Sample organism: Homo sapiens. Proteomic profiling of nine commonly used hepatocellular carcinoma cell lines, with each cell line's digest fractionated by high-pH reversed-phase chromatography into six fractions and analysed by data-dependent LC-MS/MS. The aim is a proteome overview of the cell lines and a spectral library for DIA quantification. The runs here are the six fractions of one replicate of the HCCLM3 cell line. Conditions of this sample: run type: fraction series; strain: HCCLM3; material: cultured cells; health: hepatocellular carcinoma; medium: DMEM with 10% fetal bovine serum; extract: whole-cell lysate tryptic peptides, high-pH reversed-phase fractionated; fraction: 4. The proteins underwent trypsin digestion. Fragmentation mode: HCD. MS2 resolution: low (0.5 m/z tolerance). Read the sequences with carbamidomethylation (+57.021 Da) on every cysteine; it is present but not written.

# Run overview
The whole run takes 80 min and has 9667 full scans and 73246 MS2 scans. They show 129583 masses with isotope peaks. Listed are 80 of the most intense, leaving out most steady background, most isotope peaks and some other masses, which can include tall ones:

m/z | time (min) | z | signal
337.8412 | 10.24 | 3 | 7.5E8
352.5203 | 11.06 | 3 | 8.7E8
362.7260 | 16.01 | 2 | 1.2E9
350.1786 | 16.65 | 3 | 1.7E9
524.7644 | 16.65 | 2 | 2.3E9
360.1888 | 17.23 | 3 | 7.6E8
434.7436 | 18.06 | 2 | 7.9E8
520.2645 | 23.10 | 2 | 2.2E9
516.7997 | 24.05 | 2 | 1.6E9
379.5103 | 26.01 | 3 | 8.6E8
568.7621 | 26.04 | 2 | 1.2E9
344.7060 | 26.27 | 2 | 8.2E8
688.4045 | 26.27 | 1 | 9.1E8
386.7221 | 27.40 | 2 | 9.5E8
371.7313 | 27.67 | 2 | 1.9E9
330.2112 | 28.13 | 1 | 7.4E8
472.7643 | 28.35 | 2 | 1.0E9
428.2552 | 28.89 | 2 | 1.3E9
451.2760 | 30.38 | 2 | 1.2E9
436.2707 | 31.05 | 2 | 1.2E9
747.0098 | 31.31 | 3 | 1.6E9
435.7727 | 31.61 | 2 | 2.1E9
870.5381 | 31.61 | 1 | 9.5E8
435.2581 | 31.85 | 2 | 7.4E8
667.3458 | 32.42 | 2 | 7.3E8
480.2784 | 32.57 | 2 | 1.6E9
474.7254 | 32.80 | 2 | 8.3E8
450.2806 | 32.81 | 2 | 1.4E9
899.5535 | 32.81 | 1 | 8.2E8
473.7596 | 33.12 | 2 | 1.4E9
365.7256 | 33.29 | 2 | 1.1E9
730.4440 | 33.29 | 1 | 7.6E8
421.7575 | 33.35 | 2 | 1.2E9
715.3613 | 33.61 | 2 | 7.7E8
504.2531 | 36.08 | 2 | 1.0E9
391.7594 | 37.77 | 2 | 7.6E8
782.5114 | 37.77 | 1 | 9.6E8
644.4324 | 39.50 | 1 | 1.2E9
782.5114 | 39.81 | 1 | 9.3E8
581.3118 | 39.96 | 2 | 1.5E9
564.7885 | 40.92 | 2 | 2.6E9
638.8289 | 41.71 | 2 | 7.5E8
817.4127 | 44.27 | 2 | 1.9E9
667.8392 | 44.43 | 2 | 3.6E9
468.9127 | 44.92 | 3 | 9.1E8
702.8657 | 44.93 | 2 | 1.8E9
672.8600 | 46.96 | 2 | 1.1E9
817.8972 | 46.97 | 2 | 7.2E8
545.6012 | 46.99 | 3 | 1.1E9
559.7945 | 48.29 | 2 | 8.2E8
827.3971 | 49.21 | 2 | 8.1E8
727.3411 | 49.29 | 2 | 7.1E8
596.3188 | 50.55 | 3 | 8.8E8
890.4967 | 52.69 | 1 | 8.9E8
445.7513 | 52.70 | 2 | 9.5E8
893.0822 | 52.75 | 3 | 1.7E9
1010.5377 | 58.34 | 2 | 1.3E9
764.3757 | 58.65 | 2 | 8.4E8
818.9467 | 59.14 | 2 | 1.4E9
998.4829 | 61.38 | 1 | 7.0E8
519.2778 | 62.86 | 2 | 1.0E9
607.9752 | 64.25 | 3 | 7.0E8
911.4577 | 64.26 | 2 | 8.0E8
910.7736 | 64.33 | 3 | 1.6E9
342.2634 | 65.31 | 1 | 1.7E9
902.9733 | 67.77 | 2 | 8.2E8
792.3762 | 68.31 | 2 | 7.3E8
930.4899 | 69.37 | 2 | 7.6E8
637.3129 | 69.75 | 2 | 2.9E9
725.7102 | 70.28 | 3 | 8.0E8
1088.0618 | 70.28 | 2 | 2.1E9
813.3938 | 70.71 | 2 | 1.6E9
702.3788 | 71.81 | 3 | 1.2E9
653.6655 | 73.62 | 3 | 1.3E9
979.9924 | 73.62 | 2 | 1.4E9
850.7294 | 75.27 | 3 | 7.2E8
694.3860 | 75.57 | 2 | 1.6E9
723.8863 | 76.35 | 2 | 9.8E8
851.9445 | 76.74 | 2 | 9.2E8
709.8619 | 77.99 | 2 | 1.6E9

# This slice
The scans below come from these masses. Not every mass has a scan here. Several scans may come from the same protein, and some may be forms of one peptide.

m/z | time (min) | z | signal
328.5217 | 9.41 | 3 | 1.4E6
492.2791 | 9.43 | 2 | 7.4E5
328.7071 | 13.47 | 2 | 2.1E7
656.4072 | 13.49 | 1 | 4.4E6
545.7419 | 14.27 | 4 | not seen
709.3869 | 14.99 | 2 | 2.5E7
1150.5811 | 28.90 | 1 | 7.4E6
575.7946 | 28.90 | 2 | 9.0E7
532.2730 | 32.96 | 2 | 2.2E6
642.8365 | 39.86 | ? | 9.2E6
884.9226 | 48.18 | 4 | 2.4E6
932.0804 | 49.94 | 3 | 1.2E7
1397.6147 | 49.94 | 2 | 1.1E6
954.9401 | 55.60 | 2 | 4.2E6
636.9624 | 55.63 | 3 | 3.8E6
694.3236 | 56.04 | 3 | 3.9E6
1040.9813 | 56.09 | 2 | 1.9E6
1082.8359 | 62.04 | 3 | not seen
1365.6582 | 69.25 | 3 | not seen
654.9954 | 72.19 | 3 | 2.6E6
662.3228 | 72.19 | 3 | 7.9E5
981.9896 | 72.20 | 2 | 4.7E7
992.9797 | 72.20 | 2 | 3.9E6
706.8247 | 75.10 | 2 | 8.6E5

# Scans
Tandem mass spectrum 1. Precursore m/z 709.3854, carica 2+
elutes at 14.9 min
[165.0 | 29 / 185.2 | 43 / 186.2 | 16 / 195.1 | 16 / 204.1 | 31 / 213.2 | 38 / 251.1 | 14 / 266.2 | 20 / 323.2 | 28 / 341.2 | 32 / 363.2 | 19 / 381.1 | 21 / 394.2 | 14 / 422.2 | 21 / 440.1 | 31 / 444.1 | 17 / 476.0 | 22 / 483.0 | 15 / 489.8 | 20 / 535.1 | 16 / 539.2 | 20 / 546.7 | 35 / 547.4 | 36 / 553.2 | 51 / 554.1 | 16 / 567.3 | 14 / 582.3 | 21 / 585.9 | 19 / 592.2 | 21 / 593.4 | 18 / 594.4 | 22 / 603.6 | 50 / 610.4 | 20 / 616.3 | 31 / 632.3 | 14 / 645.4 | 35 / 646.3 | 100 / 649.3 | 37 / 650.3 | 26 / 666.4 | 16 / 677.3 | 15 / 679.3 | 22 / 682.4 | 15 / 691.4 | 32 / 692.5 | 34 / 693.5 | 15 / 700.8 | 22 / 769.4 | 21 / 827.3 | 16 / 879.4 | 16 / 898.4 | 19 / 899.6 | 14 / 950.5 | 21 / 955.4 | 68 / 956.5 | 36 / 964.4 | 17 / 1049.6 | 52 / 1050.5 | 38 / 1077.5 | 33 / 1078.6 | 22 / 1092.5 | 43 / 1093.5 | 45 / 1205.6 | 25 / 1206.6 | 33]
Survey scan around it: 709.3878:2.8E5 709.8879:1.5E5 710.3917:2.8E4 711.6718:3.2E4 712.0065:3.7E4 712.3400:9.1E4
Annotation: nothing assigned
Ranked matches: none found

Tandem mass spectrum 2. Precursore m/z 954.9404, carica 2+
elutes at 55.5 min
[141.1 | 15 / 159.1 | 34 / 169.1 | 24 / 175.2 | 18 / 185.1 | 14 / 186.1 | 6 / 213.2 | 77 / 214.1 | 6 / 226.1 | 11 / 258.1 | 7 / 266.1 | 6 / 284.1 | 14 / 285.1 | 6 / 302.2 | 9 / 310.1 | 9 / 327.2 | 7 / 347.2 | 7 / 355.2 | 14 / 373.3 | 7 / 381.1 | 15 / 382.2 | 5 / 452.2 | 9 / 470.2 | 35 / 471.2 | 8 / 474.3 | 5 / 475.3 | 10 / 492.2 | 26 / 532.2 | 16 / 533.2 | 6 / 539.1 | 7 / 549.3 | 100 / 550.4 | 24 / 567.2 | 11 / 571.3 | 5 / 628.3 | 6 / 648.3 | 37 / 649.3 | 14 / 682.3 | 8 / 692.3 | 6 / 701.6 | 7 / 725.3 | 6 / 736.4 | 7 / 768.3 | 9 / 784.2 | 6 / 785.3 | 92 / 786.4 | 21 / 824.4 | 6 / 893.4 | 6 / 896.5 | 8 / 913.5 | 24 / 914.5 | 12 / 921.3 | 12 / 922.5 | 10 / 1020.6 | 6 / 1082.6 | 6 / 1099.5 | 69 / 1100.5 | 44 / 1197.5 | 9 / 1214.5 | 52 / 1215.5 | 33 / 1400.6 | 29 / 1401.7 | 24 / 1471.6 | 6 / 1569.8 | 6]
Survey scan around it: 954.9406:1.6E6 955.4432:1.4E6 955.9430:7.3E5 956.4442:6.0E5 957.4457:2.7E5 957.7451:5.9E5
Annotation: y5+ 549.3, y7+ 785.3, y9+ 1099.5, y10+ 1214.5, y9+ isotope 1100.5, y6+ 648.3, immonium W 159.1, y10+ isotope 1215.5, y11+ 1400.6, y4+ 492.2, y8+ 913.5, y5+ isotope 550.4, y11+ isotope 1401.7, y7+ isotope 786.4, y1+ 175.2, y5-NH3+ 532.2, y6+ isotope 649.3, y8+ isotope 914.5, b3+ 226.1, y4-NH3+ 475.3, y7-NH3+ 768.3, y10-NH3+ 1197.5, y8-NH3+ 896.5, y12++ 736.4, y5-NH3+ isotope 533.2, y12+ 1471.6, y9-NH3+ 1082.6, y4-H2O+ 474.3
Ranked matches:
- GAPDPAWDWQHVGPGYR | 99%

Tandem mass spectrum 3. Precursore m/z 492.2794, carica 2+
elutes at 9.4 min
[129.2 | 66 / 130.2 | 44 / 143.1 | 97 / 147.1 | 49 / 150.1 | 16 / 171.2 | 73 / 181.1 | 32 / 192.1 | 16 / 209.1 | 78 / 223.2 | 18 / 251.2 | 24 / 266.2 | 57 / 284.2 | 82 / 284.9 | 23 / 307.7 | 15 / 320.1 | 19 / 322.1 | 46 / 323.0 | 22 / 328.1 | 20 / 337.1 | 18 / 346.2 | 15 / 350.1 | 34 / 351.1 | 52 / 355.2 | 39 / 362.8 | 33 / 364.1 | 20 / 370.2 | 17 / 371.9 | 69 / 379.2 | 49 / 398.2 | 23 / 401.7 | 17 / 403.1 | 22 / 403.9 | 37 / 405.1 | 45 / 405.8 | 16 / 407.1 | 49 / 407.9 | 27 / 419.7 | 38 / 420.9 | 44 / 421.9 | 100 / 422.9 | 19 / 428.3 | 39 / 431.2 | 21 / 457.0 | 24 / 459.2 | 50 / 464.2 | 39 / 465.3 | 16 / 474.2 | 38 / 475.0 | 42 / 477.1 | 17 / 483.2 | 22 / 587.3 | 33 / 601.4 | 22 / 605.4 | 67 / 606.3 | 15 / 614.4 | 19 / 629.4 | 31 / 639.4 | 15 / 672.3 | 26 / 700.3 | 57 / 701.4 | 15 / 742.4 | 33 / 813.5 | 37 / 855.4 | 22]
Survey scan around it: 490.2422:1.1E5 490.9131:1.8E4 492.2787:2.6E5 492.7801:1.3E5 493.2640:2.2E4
Annotation: a2+ 143.1, y2+ 284.2, b2+ 171.2, y6++ 371.9, y5+ 605.4, b7+ 700.3, y1+ 147.1, b4+ 379.2, y3+ 355.2, y7+ 813.5, y6+ 742.4, b6+ 629.4, a7+ 672.3, precursor-H2O++ 483.2, y3-H2O+ 337.1, y5+ isotope 606.3, b7+ isotope 701.4
Ranked matches:
- GLAHLHAHK | 99%

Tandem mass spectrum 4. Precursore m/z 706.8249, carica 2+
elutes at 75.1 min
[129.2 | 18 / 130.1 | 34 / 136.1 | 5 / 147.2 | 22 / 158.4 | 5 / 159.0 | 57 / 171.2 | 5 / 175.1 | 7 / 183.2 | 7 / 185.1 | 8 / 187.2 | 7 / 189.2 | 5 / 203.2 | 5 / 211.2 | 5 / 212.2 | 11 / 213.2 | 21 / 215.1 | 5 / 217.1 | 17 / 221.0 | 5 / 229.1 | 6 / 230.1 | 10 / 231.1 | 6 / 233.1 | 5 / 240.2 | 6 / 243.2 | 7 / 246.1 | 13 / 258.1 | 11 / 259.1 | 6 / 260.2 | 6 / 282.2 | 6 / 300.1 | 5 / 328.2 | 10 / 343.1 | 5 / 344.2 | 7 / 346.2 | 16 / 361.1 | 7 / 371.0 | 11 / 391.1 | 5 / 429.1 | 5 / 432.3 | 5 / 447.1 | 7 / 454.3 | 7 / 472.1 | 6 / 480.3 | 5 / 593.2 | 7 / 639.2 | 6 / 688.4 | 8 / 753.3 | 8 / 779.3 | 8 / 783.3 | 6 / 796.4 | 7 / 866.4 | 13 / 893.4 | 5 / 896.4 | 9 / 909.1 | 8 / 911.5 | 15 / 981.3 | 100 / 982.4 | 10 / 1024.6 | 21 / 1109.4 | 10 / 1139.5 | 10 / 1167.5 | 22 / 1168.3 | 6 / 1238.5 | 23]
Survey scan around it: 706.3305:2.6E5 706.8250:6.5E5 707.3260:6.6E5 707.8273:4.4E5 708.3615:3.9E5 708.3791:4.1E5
Annotation: b8+ 981.3, immonium W 159.0, y1-NH3+ 130.1, y1+ 147.2, b9+ 1167.5, y8+ 1024.6, y1-H2O+ 129.2, y7+ 911.5, y2+ 246.1, b7+ 866.4, b3-H2O+ 371.0, b8+ isotope 982.4, a9+ 1139.5, b6+ 753.3, b2-H2O+ 185.1, a2+ 175.1, a3+ 361.1, b5+ 639.2, b9+ isotope 1168.3, y2-NH3+ 229.1, y3+ 432.3, b2+ 203.2, y7-H2O+ 893.4
Ranked matches:
- DSWLDNIDWVK with a sodium ion in place of a proton (+21.982 Da); the site is not settled | 90%

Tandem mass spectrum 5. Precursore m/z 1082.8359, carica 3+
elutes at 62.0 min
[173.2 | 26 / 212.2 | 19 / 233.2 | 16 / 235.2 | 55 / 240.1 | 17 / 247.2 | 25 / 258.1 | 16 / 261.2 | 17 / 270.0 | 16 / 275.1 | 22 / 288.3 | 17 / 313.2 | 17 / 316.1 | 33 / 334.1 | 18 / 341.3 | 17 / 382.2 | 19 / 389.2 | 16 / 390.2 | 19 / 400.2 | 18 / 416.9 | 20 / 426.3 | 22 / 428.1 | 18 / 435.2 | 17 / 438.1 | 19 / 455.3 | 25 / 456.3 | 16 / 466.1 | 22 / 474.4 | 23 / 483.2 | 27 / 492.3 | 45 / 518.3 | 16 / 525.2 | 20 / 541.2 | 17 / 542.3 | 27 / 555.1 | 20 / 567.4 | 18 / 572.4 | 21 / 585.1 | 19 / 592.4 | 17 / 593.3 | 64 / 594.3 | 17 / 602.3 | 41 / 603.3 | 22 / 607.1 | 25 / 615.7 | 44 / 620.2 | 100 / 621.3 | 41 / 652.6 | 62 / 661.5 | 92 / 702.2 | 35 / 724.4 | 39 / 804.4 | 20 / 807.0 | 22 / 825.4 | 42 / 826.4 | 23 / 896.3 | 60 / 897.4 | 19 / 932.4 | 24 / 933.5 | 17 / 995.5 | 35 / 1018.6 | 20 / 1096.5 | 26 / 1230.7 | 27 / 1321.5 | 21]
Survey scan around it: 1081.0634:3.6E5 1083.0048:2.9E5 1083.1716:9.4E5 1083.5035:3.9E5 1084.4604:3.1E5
Annotation: b6+ 620.2, b12++ 661.5, y5+ 593.3, y8+ 896.3, b2+ 235.2, b5+ or y4+ 492.3, y7+ 825.4, b6+ isotope 621.3, b6-H2O+ 602.3, y6+ 724.4, y9+ 995.5, y10+ 1096.5, b9+ 932.4, y7+ isotope 826.4, b5-H2O+ or y4-H2O+ 474.4, b12+ 1321.5, b8+ 804.4, y8+ isotope 897.4, b3+ 334.1, a6+ 592.4, y5+ isotope 594.3, b9+ isotope 933.5, b4+ 435.2
Ranked matches:
- HPVTGQPSQDNCIFVVNEQTVATMTSEEK | 99%

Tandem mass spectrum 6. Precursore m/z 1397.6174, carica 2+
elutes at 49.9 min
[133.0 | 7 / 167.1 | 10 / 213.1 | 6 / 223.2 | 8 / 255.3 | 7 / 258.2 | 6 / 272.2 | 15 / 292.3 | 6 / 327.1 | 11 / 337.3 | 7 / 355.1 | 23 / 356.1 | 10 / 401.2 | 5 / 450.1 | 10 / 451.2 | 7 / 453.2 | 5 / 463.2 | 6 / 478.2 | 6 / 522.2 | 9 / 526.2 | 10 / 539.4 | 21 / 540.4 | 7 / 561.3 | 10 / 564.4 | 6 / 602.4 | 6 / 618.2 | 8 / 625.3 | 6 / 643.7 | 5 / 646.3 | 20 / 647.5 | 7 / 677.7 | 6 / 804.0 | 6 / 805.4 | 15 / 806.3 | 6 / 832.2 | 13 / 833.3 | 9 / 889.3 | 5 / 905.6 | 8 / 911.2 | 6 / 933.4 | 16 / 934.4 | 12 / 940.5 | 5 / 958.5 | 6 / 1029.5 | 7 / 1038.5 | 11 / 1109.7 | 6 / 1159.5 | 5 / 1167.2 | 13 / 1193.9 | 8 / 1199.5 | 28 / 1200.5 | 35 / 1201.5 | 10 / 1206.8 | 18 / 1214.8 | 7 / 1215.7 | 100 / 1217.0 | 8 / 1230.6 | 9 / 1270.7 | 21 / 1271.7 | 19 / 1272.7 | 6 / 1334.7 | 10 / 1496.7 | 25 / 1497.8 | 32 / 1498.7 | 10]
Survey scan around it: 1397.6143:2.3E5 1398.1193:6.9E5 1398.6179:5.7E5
Annotation: y12+ 1199.5, y15+ 1496.7, y13+ 1270.7, y5+ 539.4, y13+ isotope 1271.7, y2+ 272.2, a2+ 223.2, y5+ isotope 540.4, y9+ 958.5, b4+ 463.2, y9-H2O+ 940.5
Ranked matches:
- SYDPPCPGHWTPEAPGSGTTCPGLPR | 90%

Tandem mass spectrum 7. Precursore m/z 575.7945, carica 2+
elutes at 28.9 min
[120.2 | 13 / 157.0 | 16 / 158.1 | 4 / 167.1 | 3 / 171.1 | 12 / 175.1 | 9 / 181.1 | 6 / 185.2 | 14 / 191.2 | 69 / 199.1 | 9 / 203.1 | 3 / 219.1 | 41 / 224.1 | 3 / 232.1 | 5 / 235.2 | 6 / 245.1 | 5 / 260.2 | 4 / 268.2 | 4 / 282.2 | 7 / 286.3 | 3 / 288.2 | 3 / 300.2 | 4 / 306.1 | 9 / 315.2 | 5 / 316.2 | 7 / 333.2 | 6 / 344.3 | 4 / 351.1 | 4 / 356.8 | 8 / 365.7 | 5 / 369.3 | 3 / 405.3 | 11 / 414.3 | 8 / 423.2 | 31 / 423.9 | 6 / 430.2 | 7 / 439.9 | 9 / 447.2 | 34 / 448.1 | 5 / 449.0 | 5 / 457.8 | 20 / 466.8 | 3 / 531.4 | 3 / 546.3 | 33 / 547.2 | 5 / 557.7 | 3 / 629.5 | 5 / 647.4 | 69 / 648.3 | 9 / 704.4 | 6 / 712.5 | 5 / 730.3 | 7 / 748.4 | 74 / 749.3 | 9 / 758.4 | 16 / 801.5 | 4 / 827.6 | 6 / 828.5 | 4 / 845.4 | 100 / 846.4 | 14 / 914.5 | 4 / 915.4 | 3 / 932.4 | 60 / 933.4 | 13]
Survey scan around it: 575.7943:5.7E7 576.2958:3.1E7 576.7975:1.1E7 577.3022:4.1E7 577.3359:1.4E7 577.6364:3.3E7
Annotation: y8+ 845.4, y7+ 748.4, y6+ 647.4, a2+ 191.2, y9+ 932.4, b2+ 219.1, y4+ 447.2, y5+ 546.3, y8++ 423.2, y9-H2O++ 457.8, y1-H2O+ 157.0, y8+ isotope 846.4, y9+ isotope 933.4, immonium F 120.2, y7+ isotope 749.3, y6+ isotope 648.3, b3+ 306.1, y1+ 175.1, y8-H2O++ 414.3, y7-H2O+ 730.3, y3-NH3+ 316.2, y4-NH3+ 430.2, y3+ 333.2, b7+ 704.4, y4+ isotope 448.1, y5+ isotope 547.2, y2+ 232.1, y9-H2O+ 914.5, y9++ 466.8, b3-H2O+ 288.2
Ranked matches:
- AFSPTTVNTGR | 99%

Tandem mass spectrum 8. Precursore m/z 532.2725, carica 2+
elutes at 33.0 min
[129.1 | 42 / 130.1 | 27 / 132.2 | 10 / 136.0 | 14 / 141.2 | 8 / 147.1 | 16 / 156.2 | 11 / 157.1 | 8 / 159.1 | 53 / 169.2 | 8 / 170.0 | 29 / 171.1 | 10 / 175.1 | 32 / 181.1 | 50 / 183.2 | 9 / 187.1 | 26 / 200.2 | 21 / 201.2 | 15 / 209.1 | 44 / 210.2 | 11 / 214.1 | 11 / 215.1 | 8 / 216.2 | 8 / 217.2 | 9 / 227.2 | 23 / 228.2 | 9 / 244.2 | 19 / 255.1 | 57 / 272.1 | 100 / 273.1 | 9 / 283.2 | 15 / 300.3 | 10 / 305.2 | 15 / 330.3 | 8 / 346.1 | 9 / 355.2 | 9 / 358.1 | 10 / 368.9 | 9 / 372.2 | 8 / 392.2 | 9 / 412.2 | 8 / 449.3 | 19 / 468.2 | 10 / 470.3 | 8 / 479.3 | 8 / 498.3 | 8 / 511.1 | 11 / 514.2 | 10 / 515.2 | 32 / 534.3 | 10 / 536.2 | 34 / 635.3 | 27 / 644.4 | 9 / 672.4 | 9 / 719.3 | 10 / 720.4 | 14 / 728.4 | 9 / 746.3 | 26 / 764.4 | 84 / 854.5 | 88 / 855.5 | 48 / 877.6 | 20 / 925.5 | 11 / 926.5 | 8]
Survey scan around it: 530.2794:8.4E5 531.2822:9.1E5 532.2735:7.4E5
Annotation: a2+ 272.1, y8+ 764.4, y1-H2O+ 129.1, y6+ 536.2, y7+ 635.3, y2-H2O+ 200.2, y9+ 877.6, y5+ 449.3, y1+ 147.1, y3+ 305.2, b2+ 300.3, a6+ 644.4, b6+ 672.4, y4+ 392.2, y5-H2O++ 216.2, b3-NH3+ 412.2
Ranked matches:
- WIEVSGSSAK | 99%

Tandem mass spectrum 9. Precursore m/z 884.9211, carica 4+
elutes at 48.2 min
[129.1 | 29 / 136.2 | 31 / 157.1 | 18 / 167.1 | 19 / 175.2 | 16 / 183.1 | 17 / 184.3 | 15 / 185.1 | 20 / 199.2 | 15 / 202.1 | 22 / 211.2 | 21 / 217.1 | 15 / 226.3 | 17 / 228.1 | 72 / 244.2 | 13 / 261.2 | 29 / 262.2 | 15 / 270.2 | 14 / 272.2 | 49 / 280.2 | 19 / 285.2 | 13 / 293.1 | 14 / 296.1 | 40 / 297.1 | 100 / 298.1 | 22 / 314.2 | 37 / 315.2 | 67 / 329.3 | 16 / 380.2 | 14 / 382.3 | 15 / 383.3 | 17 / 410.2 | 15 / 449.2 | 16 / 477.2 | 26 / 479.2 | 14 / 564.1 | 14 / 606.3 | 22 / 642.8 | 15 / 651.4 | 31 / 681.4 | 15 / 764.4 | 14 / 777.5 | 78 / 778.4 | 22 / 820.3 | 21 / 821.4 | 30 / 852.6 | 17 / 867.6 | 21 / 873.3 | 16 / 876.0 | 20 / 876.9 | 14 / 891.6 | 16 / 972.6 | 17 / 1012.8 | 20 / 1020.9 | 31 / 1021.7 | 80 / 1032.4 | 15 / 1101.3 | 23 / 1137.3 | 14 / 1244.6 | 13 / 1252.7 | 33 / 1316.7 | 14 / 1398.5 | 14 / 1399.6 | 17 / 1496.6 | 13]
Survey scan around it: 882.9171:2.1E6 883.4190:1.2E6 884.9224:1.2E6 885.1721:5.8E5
Annotation: b3-H2O+ 297.1, y18++ 1021.7, b2+ 228.1, b3+ 315.2, y23++ 1252.7, b28+++ 1020.9, y6+ 651.4, immonium Y 136.2, y1-H2O+ 129.1, y2+ 261.2, y4+ 477.2, y5+ 564.1, y7+ 764.4, y20++ 1137.3, y25++ 1398.5, y2-NH3+ 244.2
Ranked matches:
- LNSLPSEYESGSACPAQTVHYRPIN[Deamidated]LSSSENK | 20%
- LNSLPSEYESGSACPAQTVHYRPINLSSSENK at M+1 | 10%
- LNSLPSEYESGSACPAQ[Deamidated]TVHYRPINLSSSENK | 5%

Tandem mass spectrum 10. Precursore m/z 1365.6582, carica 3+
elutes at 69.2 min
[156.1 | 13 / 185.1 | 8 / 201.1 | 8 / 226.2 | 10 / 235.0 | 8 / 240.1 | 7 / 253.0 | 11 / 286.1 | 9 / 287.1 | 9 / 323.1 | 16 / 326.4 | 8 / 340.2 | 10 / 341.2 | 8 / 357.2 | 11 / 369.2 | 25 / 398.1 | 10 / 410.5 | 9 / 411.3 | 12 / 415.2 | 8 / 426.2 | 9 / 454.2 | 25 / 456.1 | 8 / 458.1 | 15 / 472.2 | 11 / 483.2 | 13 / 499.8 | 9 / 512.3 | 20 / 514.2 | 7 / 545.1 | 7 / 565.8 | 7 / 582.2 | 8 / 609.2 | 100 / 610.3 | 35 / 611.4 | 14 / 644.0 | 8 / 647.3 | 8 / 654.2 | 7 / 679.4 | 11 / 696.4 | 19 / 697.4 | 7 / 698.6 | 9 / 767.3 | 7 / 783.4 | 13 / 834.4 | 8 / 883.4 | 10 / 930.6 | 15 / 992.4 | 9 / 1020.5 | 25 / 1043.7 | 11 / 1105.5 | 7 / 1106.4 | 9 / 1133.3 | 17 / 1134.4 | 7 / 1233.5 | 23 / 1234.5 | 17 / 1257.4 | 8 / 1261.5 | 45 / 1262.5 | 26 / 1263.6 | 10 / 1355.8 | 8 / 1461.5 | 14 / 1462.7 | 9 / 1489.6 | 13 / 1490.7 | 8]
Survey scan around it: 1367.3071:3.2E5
Annotation: y5-H2O+ 609.2, y5-H2O+ isotope 610.3, y20++ 1133.3, b4-H2O+ 323.1, y16++ 930.6, y7++ 411.3, y2-NH3+ 286.1, y3++ 201.1, b13+ 1355.8, y35-H3PO4+++ 1257.4, b23-H3PO4++ 1105.5
Ranked matches:
- GAVIRQNSDPTSEGPGPS[Phospho]PNPPAWVRPDNEAPPKVPQR | 20%
- GAVIRQNS[Phospho]DPTSEGPGPSPNPPAWVRPDNEAPPKVPQR | 5%
The fragments leave the site open.

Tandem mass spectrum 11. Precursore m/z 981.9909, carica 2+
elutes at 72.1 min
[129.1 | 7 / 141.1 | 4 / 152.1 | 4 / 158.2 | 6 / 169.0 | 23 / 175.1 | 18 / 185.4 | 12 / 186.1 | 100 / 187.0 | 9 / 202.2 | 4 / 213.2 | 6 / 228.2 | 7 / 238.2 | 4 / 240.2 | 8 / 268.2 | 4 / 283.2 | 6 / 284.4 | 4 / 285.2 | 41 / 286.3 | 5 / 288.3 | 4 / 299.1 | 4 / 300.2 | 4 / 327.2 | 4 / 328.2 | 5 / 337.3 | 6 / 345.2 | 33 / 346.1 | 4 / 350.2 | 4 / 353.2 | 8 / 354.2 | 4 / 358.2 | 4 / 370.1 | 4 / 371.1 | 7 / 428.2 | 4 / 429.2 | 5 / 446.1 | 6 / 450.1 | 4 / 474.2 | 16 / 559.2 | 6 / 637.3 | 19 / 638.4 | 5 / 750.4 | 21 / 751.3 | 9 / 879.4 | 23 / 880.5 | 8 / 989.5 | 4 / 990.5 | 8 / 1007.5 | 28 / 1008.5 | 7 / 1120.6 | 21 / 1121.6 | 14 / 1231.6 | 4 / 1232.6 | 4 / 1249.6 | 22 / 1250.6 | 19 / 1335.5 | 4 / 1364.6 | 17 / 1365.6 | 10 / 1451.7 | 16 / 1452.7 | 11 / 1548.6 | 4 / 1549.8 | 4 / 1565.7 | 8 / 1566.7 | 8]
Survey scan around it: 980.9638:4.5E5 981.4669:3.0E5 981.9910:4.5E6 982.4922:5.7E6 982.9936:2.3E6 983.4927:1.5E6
Annotation: b2+ 186.1, b3+ 285.2, y3+ 345.2, y8+ 1007.5, b2-NH3+ 169.0, y7+ 879.4, y10+ 1249.6, y9+ 1120.6, y6+ 750.4, y5+ 637.3, y10+ isotope 1250.6, y1+ 175.1, y11+ 1364.6, y4+ 474.2, y12+ 1451.7, y9+ isotope 1121.6, y12+ isotope 1452.7, y11+ isotope 1365.6, y6+ isotope 751.3, y7+ isotope 880.5, y8-NH3+ 990.5, y13+ isotope 1566.7, y13+ 1565.7, y8+ isotope 1008.5, y3-NH3+ 328.2, y5+ isotope 638.4, y10-NH3+ 1232.6, y10-H2O+ 1231.6, y2+ 288.3, y8-H2O+ 989.5, y3-H2O+ 327.2, b3-NH3+ 268.2
Ranked matches:
- GQVLNSDELQELYEGLR | 99%

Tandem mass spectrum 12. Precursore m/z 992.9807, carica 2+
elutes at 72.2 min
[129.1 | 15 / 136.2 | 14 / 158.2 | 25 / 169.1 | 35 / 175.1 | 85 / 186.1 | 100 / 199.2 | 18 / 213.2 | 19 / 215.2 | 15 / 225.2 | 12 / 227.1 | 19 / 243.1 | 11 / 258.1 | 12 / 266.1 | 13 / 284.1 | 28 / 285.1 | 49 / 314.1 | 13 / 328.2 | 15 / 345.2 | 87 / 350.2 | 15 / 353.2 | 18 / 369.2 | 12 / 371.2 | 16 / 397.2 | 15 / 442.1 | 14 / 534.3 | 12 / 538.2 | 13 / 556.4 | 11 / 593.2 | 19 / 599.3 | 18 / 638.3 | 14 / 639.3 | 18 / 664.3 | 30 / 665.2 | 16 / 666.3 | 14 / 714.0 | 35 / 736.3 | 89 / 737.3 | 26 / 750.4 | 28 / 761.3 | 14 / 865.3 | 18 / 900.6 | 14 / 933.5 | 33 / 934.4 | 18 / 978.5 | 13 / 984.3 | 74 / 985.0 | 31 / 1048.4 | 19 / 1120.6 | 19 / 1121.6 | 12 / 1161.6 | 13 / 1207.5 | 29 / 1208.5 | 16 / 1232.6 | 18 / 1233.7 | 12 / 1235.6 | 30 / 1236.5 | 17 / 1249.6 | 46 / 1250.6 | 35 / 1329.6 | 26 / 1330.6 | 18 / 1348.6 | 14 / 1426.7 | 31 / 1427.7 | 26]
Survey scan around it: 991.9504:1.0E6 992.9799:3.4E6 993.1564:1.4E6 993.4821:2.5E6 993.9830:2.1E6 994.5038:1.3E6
Compared with scan 11, this peptide measures about 21.98 Da heavier. The peaks in common include that scan's b2+, b3+, y1+, y3+, y6+, y9+ and y10+.
Annotation: b2+ 186.1, b7+ 736.3, y3+ 345.2, y1+ 175.1, precursor-H2O++ 984.3, b3+ 285.1, y10+ 1249.6, y10+ isotope 1250.6, b2-NH3+ 169.1, b11+ 1235.6, a11+ 1207.5, y6+ 750.4, a2+ or y1-NH3+ 158.2, y9+ 1120.6, b8+ 865.3, b6+ 599.3, y10-NH3+ 1232.6, b11+ isotope 1236.5, y3-NH3+ 328.2, immonium Y 136.2, y15++ 900.6, b12+ 1348.6, b9+ 978.5, y9+ isotope 1121.6, y10-NH3+ isotope 1233.7
Ranked matches:
- GQVLNSDELQELYEGLR and a sodium ion in place of a proton (+21.982 Da), position not fixed by the fragments | 90%

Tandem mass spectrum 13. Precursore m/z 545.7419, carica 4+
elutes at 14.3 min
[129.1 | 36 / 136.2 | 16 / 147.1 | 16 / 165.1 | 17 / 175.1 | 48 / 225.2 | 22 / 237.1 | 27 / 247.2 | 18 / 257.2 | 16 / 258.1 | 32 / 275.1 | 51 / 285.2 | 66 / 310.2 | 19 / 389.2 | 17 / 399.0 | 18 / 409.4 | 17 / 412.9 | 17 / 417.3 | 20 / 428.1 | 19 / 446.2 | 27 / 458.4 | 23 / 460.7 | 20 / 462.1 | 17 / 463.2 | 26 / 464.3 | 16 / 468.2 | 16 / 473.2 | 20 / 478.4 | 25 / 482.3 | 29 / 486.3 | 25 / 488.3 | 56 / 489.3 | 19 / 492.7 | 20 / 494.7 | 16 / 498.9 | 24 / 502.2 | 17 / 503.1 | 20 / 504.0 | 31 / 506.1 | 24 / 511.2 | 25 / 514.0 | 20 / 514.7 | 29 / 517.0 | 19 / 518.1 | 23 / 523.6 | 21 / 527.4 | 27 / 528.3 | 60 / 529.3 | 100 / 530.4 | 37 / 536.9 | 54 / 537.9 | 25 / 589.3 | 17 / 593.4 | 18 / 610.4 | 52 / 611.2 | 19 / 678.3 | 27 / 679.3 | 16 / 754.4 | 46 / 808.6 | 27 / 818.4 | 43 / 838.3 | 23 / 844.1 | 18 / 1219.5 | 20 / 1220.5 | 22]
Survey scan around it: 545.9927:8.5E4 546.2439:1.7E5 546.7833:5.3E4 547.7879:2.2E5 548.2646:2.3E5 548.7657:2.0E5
Annotation: y2-H2O+ 285.2, y7++ 488.3, y9++ 610.4, y1+ 175.1, y13++ 808.6, y3-NH3+ 446.2, y5+ 678.3, y3+ 463.2, y6+ 838.3, y9+ 1219.5, b3+ 310.2, y14++ 844.1, b9++ 412.9
Ranked matches:
- TAHSPASATHPFHCSQCQR | 99%

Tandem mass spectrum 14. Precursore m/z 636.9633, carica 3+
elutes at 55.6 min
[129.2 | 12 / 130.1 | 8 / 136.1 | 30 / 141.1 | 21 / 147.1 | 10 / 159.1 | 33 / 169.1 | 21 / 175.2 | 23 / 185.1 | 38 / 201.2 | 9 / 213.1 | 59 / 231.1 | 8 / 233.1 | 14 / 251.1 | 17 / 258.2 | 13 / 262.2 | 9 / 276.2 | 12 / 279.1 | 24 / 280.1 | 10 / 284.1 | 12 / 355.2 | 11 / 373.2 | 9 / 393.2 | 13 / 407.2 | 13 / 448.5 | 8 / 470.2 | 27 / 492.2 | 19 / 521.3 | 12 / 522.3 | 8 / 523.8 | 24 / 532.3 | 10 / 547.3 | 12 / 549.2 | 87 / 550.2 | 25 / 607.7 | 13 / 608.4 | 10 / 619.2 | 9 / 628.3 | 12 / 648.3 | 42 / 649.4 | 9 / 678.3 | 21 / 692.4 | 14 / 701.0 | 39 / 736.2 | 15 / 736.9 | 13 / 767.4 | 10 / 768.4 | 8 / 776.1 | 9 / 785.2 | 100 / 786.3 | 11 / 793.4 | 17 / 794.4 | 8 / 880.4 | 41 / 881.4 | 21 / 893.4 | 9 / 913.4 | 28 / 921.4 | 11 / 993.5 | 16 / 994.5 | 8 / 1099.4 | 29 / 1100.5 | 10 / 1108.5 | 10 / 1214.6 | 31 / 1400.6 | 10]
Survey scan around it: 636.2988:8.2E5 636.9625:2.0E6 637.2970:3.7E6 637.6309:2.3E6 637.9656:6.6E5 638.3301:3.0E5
The same neutral mass as scan 2, in a different charge state and at about the same time. Shared peaks include scan 2's y4+, y5+, y6+, y8+, y9+, y10+, y11+ and y12++.
Annotation: y7+ or y13++ 785.2, y5+ 549.2, y6+ 648.3, y11++ 701.0, immonium W 159.1, y10+ 1214.6, immonium Y 136.1, y9+ 1099.4, y8+ 913.4, y13+++ 523.8, y1+ 175.2, y4+ 492.2, y12++ 736.2, y7++ 393.2, y10++ 607.7, y7-H2O+ 767.4, y11+ 1400.6, y9+ isotope 1100.5, y6+ isotope 649.4
Ranked matches:
- GAPDPAWDWQHVGPGYR | 99%

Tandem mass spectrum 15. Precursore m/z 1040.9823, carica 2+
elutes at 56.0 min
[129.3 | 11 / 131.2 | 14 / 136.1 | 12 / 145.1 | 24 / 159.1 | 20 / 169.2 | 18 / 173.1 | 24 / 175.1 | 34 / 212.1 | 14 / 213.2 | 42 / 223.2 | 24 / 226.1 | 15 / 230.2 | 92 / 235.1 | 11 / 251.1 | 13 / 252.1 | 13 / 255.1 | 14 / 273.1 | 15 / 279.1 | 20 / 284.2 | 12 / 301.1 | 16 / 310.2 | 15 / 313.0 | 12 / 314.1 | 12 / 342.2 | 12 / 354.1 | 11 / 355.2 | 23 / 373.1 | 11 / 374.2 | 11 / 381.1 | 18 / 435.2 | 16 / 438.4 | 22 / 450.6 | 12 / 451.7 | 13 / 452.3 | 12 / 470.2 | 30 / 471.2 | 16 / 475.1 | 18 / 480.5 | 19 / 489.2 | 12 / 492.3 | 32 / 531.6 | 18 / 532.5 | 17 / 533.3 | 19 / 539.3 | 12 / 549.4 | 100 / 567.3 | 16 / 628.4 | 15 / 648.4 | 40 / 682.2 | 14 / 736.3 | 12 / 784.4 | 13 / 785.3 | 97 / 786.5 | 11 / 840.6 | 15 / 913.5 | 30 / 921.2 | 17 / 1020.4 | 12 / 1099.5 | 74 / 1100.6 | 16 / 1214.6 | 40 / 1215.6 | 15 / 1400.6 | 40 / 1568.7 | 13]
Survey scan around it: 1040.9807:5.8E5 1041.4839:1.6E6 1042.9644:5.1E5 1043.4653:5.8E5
Compared with scan 14, the neutral mass is about 172.08 Da heavier. Shared peaks include scan 14's y4+, y5+, y6+, y8+, y9+, y10+, y11+ and y12++.
Annotation: y5+ 549.4, y7+ 785.3, b3+ 230.2, y9+ 1099.5, y6+ 648.4, y10+ 1214.6, y11+ 1400.6, y1+ 175.1, y4+ 492.3, y8+ 913.5, a2+ 145.1, b2+ 173.1, immonium W 159.1, y9+ isotope 1100.6, b4+ 301.1, y10+ isotope 1215.6, b3-H2O+ 212.1, y13+ 1568.7, y12++ 736.3, immonium Y 136.1, b4-NH3+ 284.2
Ranked matches:
- TAGAPDPAWDWQHVGPGYR | 99%

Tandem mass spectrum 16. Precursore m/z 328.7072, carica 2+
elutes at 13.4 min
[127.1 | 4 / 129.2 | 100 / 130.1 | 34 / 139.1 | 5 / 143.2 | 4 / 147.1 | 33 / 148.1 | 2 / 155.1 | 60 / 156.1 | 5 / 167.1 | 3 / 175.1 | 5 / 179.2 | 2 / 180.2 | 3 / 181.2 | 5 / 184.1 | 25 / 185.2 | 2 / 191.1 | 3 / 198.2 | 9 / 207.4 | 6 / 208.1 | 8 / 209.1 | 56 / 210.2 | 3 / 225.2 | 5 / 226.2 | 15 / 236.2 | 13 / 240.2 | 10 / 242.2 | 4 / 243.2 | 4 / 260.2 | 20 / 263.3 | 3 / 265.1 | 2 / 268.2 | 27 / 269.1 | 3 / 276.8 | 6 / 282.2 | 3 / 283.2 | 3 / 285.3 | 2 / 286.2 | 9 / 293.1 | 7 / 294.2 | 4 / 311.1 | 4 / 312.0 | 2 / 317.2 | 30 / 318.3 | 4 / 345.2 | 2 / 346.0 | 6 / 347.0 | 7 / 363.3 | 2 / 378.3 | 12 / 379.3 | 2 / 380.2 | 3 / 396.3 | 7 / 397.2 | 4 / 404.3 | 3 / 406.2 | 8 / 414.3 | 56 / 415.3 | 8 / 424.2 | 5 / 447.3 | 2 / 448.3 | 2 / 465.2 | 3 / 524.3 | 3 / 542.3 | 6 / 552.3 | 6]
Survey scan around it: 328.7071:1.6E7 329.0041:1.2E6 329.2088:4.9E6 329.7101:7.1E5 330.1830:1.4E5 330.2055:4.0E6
Annotation: y1-H2O+ 129.2, b2-NH3+ 209.1, y1+ 147.1, y3+ 317.2, y2+ 260.2, b2+ 226.2, a2+ 198.2, b2-H2O+ 208.1, b5-NH3+ 380.2
Ranked matches:
- KPGGGLK | 95%

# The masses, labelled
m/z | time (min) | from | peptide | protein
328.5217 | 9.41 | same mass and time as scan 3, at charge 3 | GLAHLHAHK | MINK1
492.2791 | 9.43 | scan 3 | GLAHLHAHK | MINK1
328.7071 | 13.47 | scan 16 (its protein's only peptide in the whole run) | KPGGGLK | ITIH4 of Bos taurus, a contaminant (rests on one peptide)
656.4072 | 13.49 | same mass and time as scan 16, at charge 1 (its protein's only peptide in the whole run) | KPGGGLK | ITIH4 of Bos taurus, a contaminant (rests on one peptide)
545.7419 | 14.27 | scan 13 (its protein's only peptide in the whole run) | TAHSPASATHPFHCSQCQR | ZNF526 (rests on one peptide)
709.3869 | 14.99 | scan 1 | no label | -
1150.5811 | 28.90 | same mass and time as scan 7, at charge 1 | AFSPTTVNTGR | SEC61A1
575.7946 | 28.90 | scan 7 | AFSPTTVNTGR | SEC61A1
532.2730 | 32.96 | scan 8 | WIEVSGSSAK | SEC61A1 (or a close relative)
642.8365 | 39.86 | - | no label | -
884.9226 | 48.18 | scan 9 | LNSLPSEYESGSACPAQTVHYRPIN[Deamidated]LSSSENK (only a guess) | PLEKHA5, if the peptide is right
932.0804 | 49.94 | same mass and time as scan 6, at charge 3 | SYDPPCPGHWTPEAPGSGTTCPGLPR | NOL3
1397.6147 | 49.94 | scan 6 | SYDPPCPGHWTPEAPGSGTTCPGLPR | NOL3
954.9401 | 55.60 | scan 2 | GAPDPAWDWQHVGPGYR | NOL3
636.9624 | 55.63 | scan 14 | GAPDPAWDWQHVGPGYR | NOL3
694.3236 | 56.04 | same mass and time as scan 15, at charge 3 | TAGAPDPAWDWQHVGPGYR | NOL3
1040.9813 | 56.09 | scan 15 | TAGAPDPAWDWQHVGPGYR | NOL3
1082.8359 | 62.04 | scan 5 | HPVTGQPSQDNCIFVVNEQTVATMTSEEK | PLEKHA5
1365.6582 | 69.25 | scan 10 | GAVIRQNSDPTSEGPGPS[Phospho]PNPPAWVRPDNEAPPKVPQR (only a guess) | MINK1, if the peptide is right
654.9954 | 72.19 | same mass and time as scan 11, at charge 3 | GQVLNSDELQELYEGLR | PDXK
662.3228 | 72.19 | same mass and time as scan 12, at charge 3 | GQVLNSDELQELYEGLR plus a sodium ion in place of a proton (+21.982 Da), site not determined | PDXK
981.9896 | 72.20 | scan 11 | GQVLNSDELQELYEGLR | PDXK
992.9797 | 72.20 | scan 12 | GQVLNSDELQELYEGLR with a sodium ion in place of a proton (+21.982 Da); the site is not settled | PDXK
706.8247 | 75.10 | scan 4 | DSWLDNIDWVK plus a sodium ion in place of a proton (+21.982 Da), site not determined | CD2BP2

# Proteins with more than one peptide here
- Scans 2, 6, 14 and 15: 3 peptides of Nucleolar protein 3 (NOL3, O60936). These scans cover residues 83-101 and 104-129 of its 208 residues.
- Scans 7 and 8: 2 peptides of Protein transport protein Sec61 subunit alpha isoform 1 (SEC61A1, P61619). These scans cover residues 195-205 and 379-388 of its 476 residues. 1 of the peptides could also come from a close relative.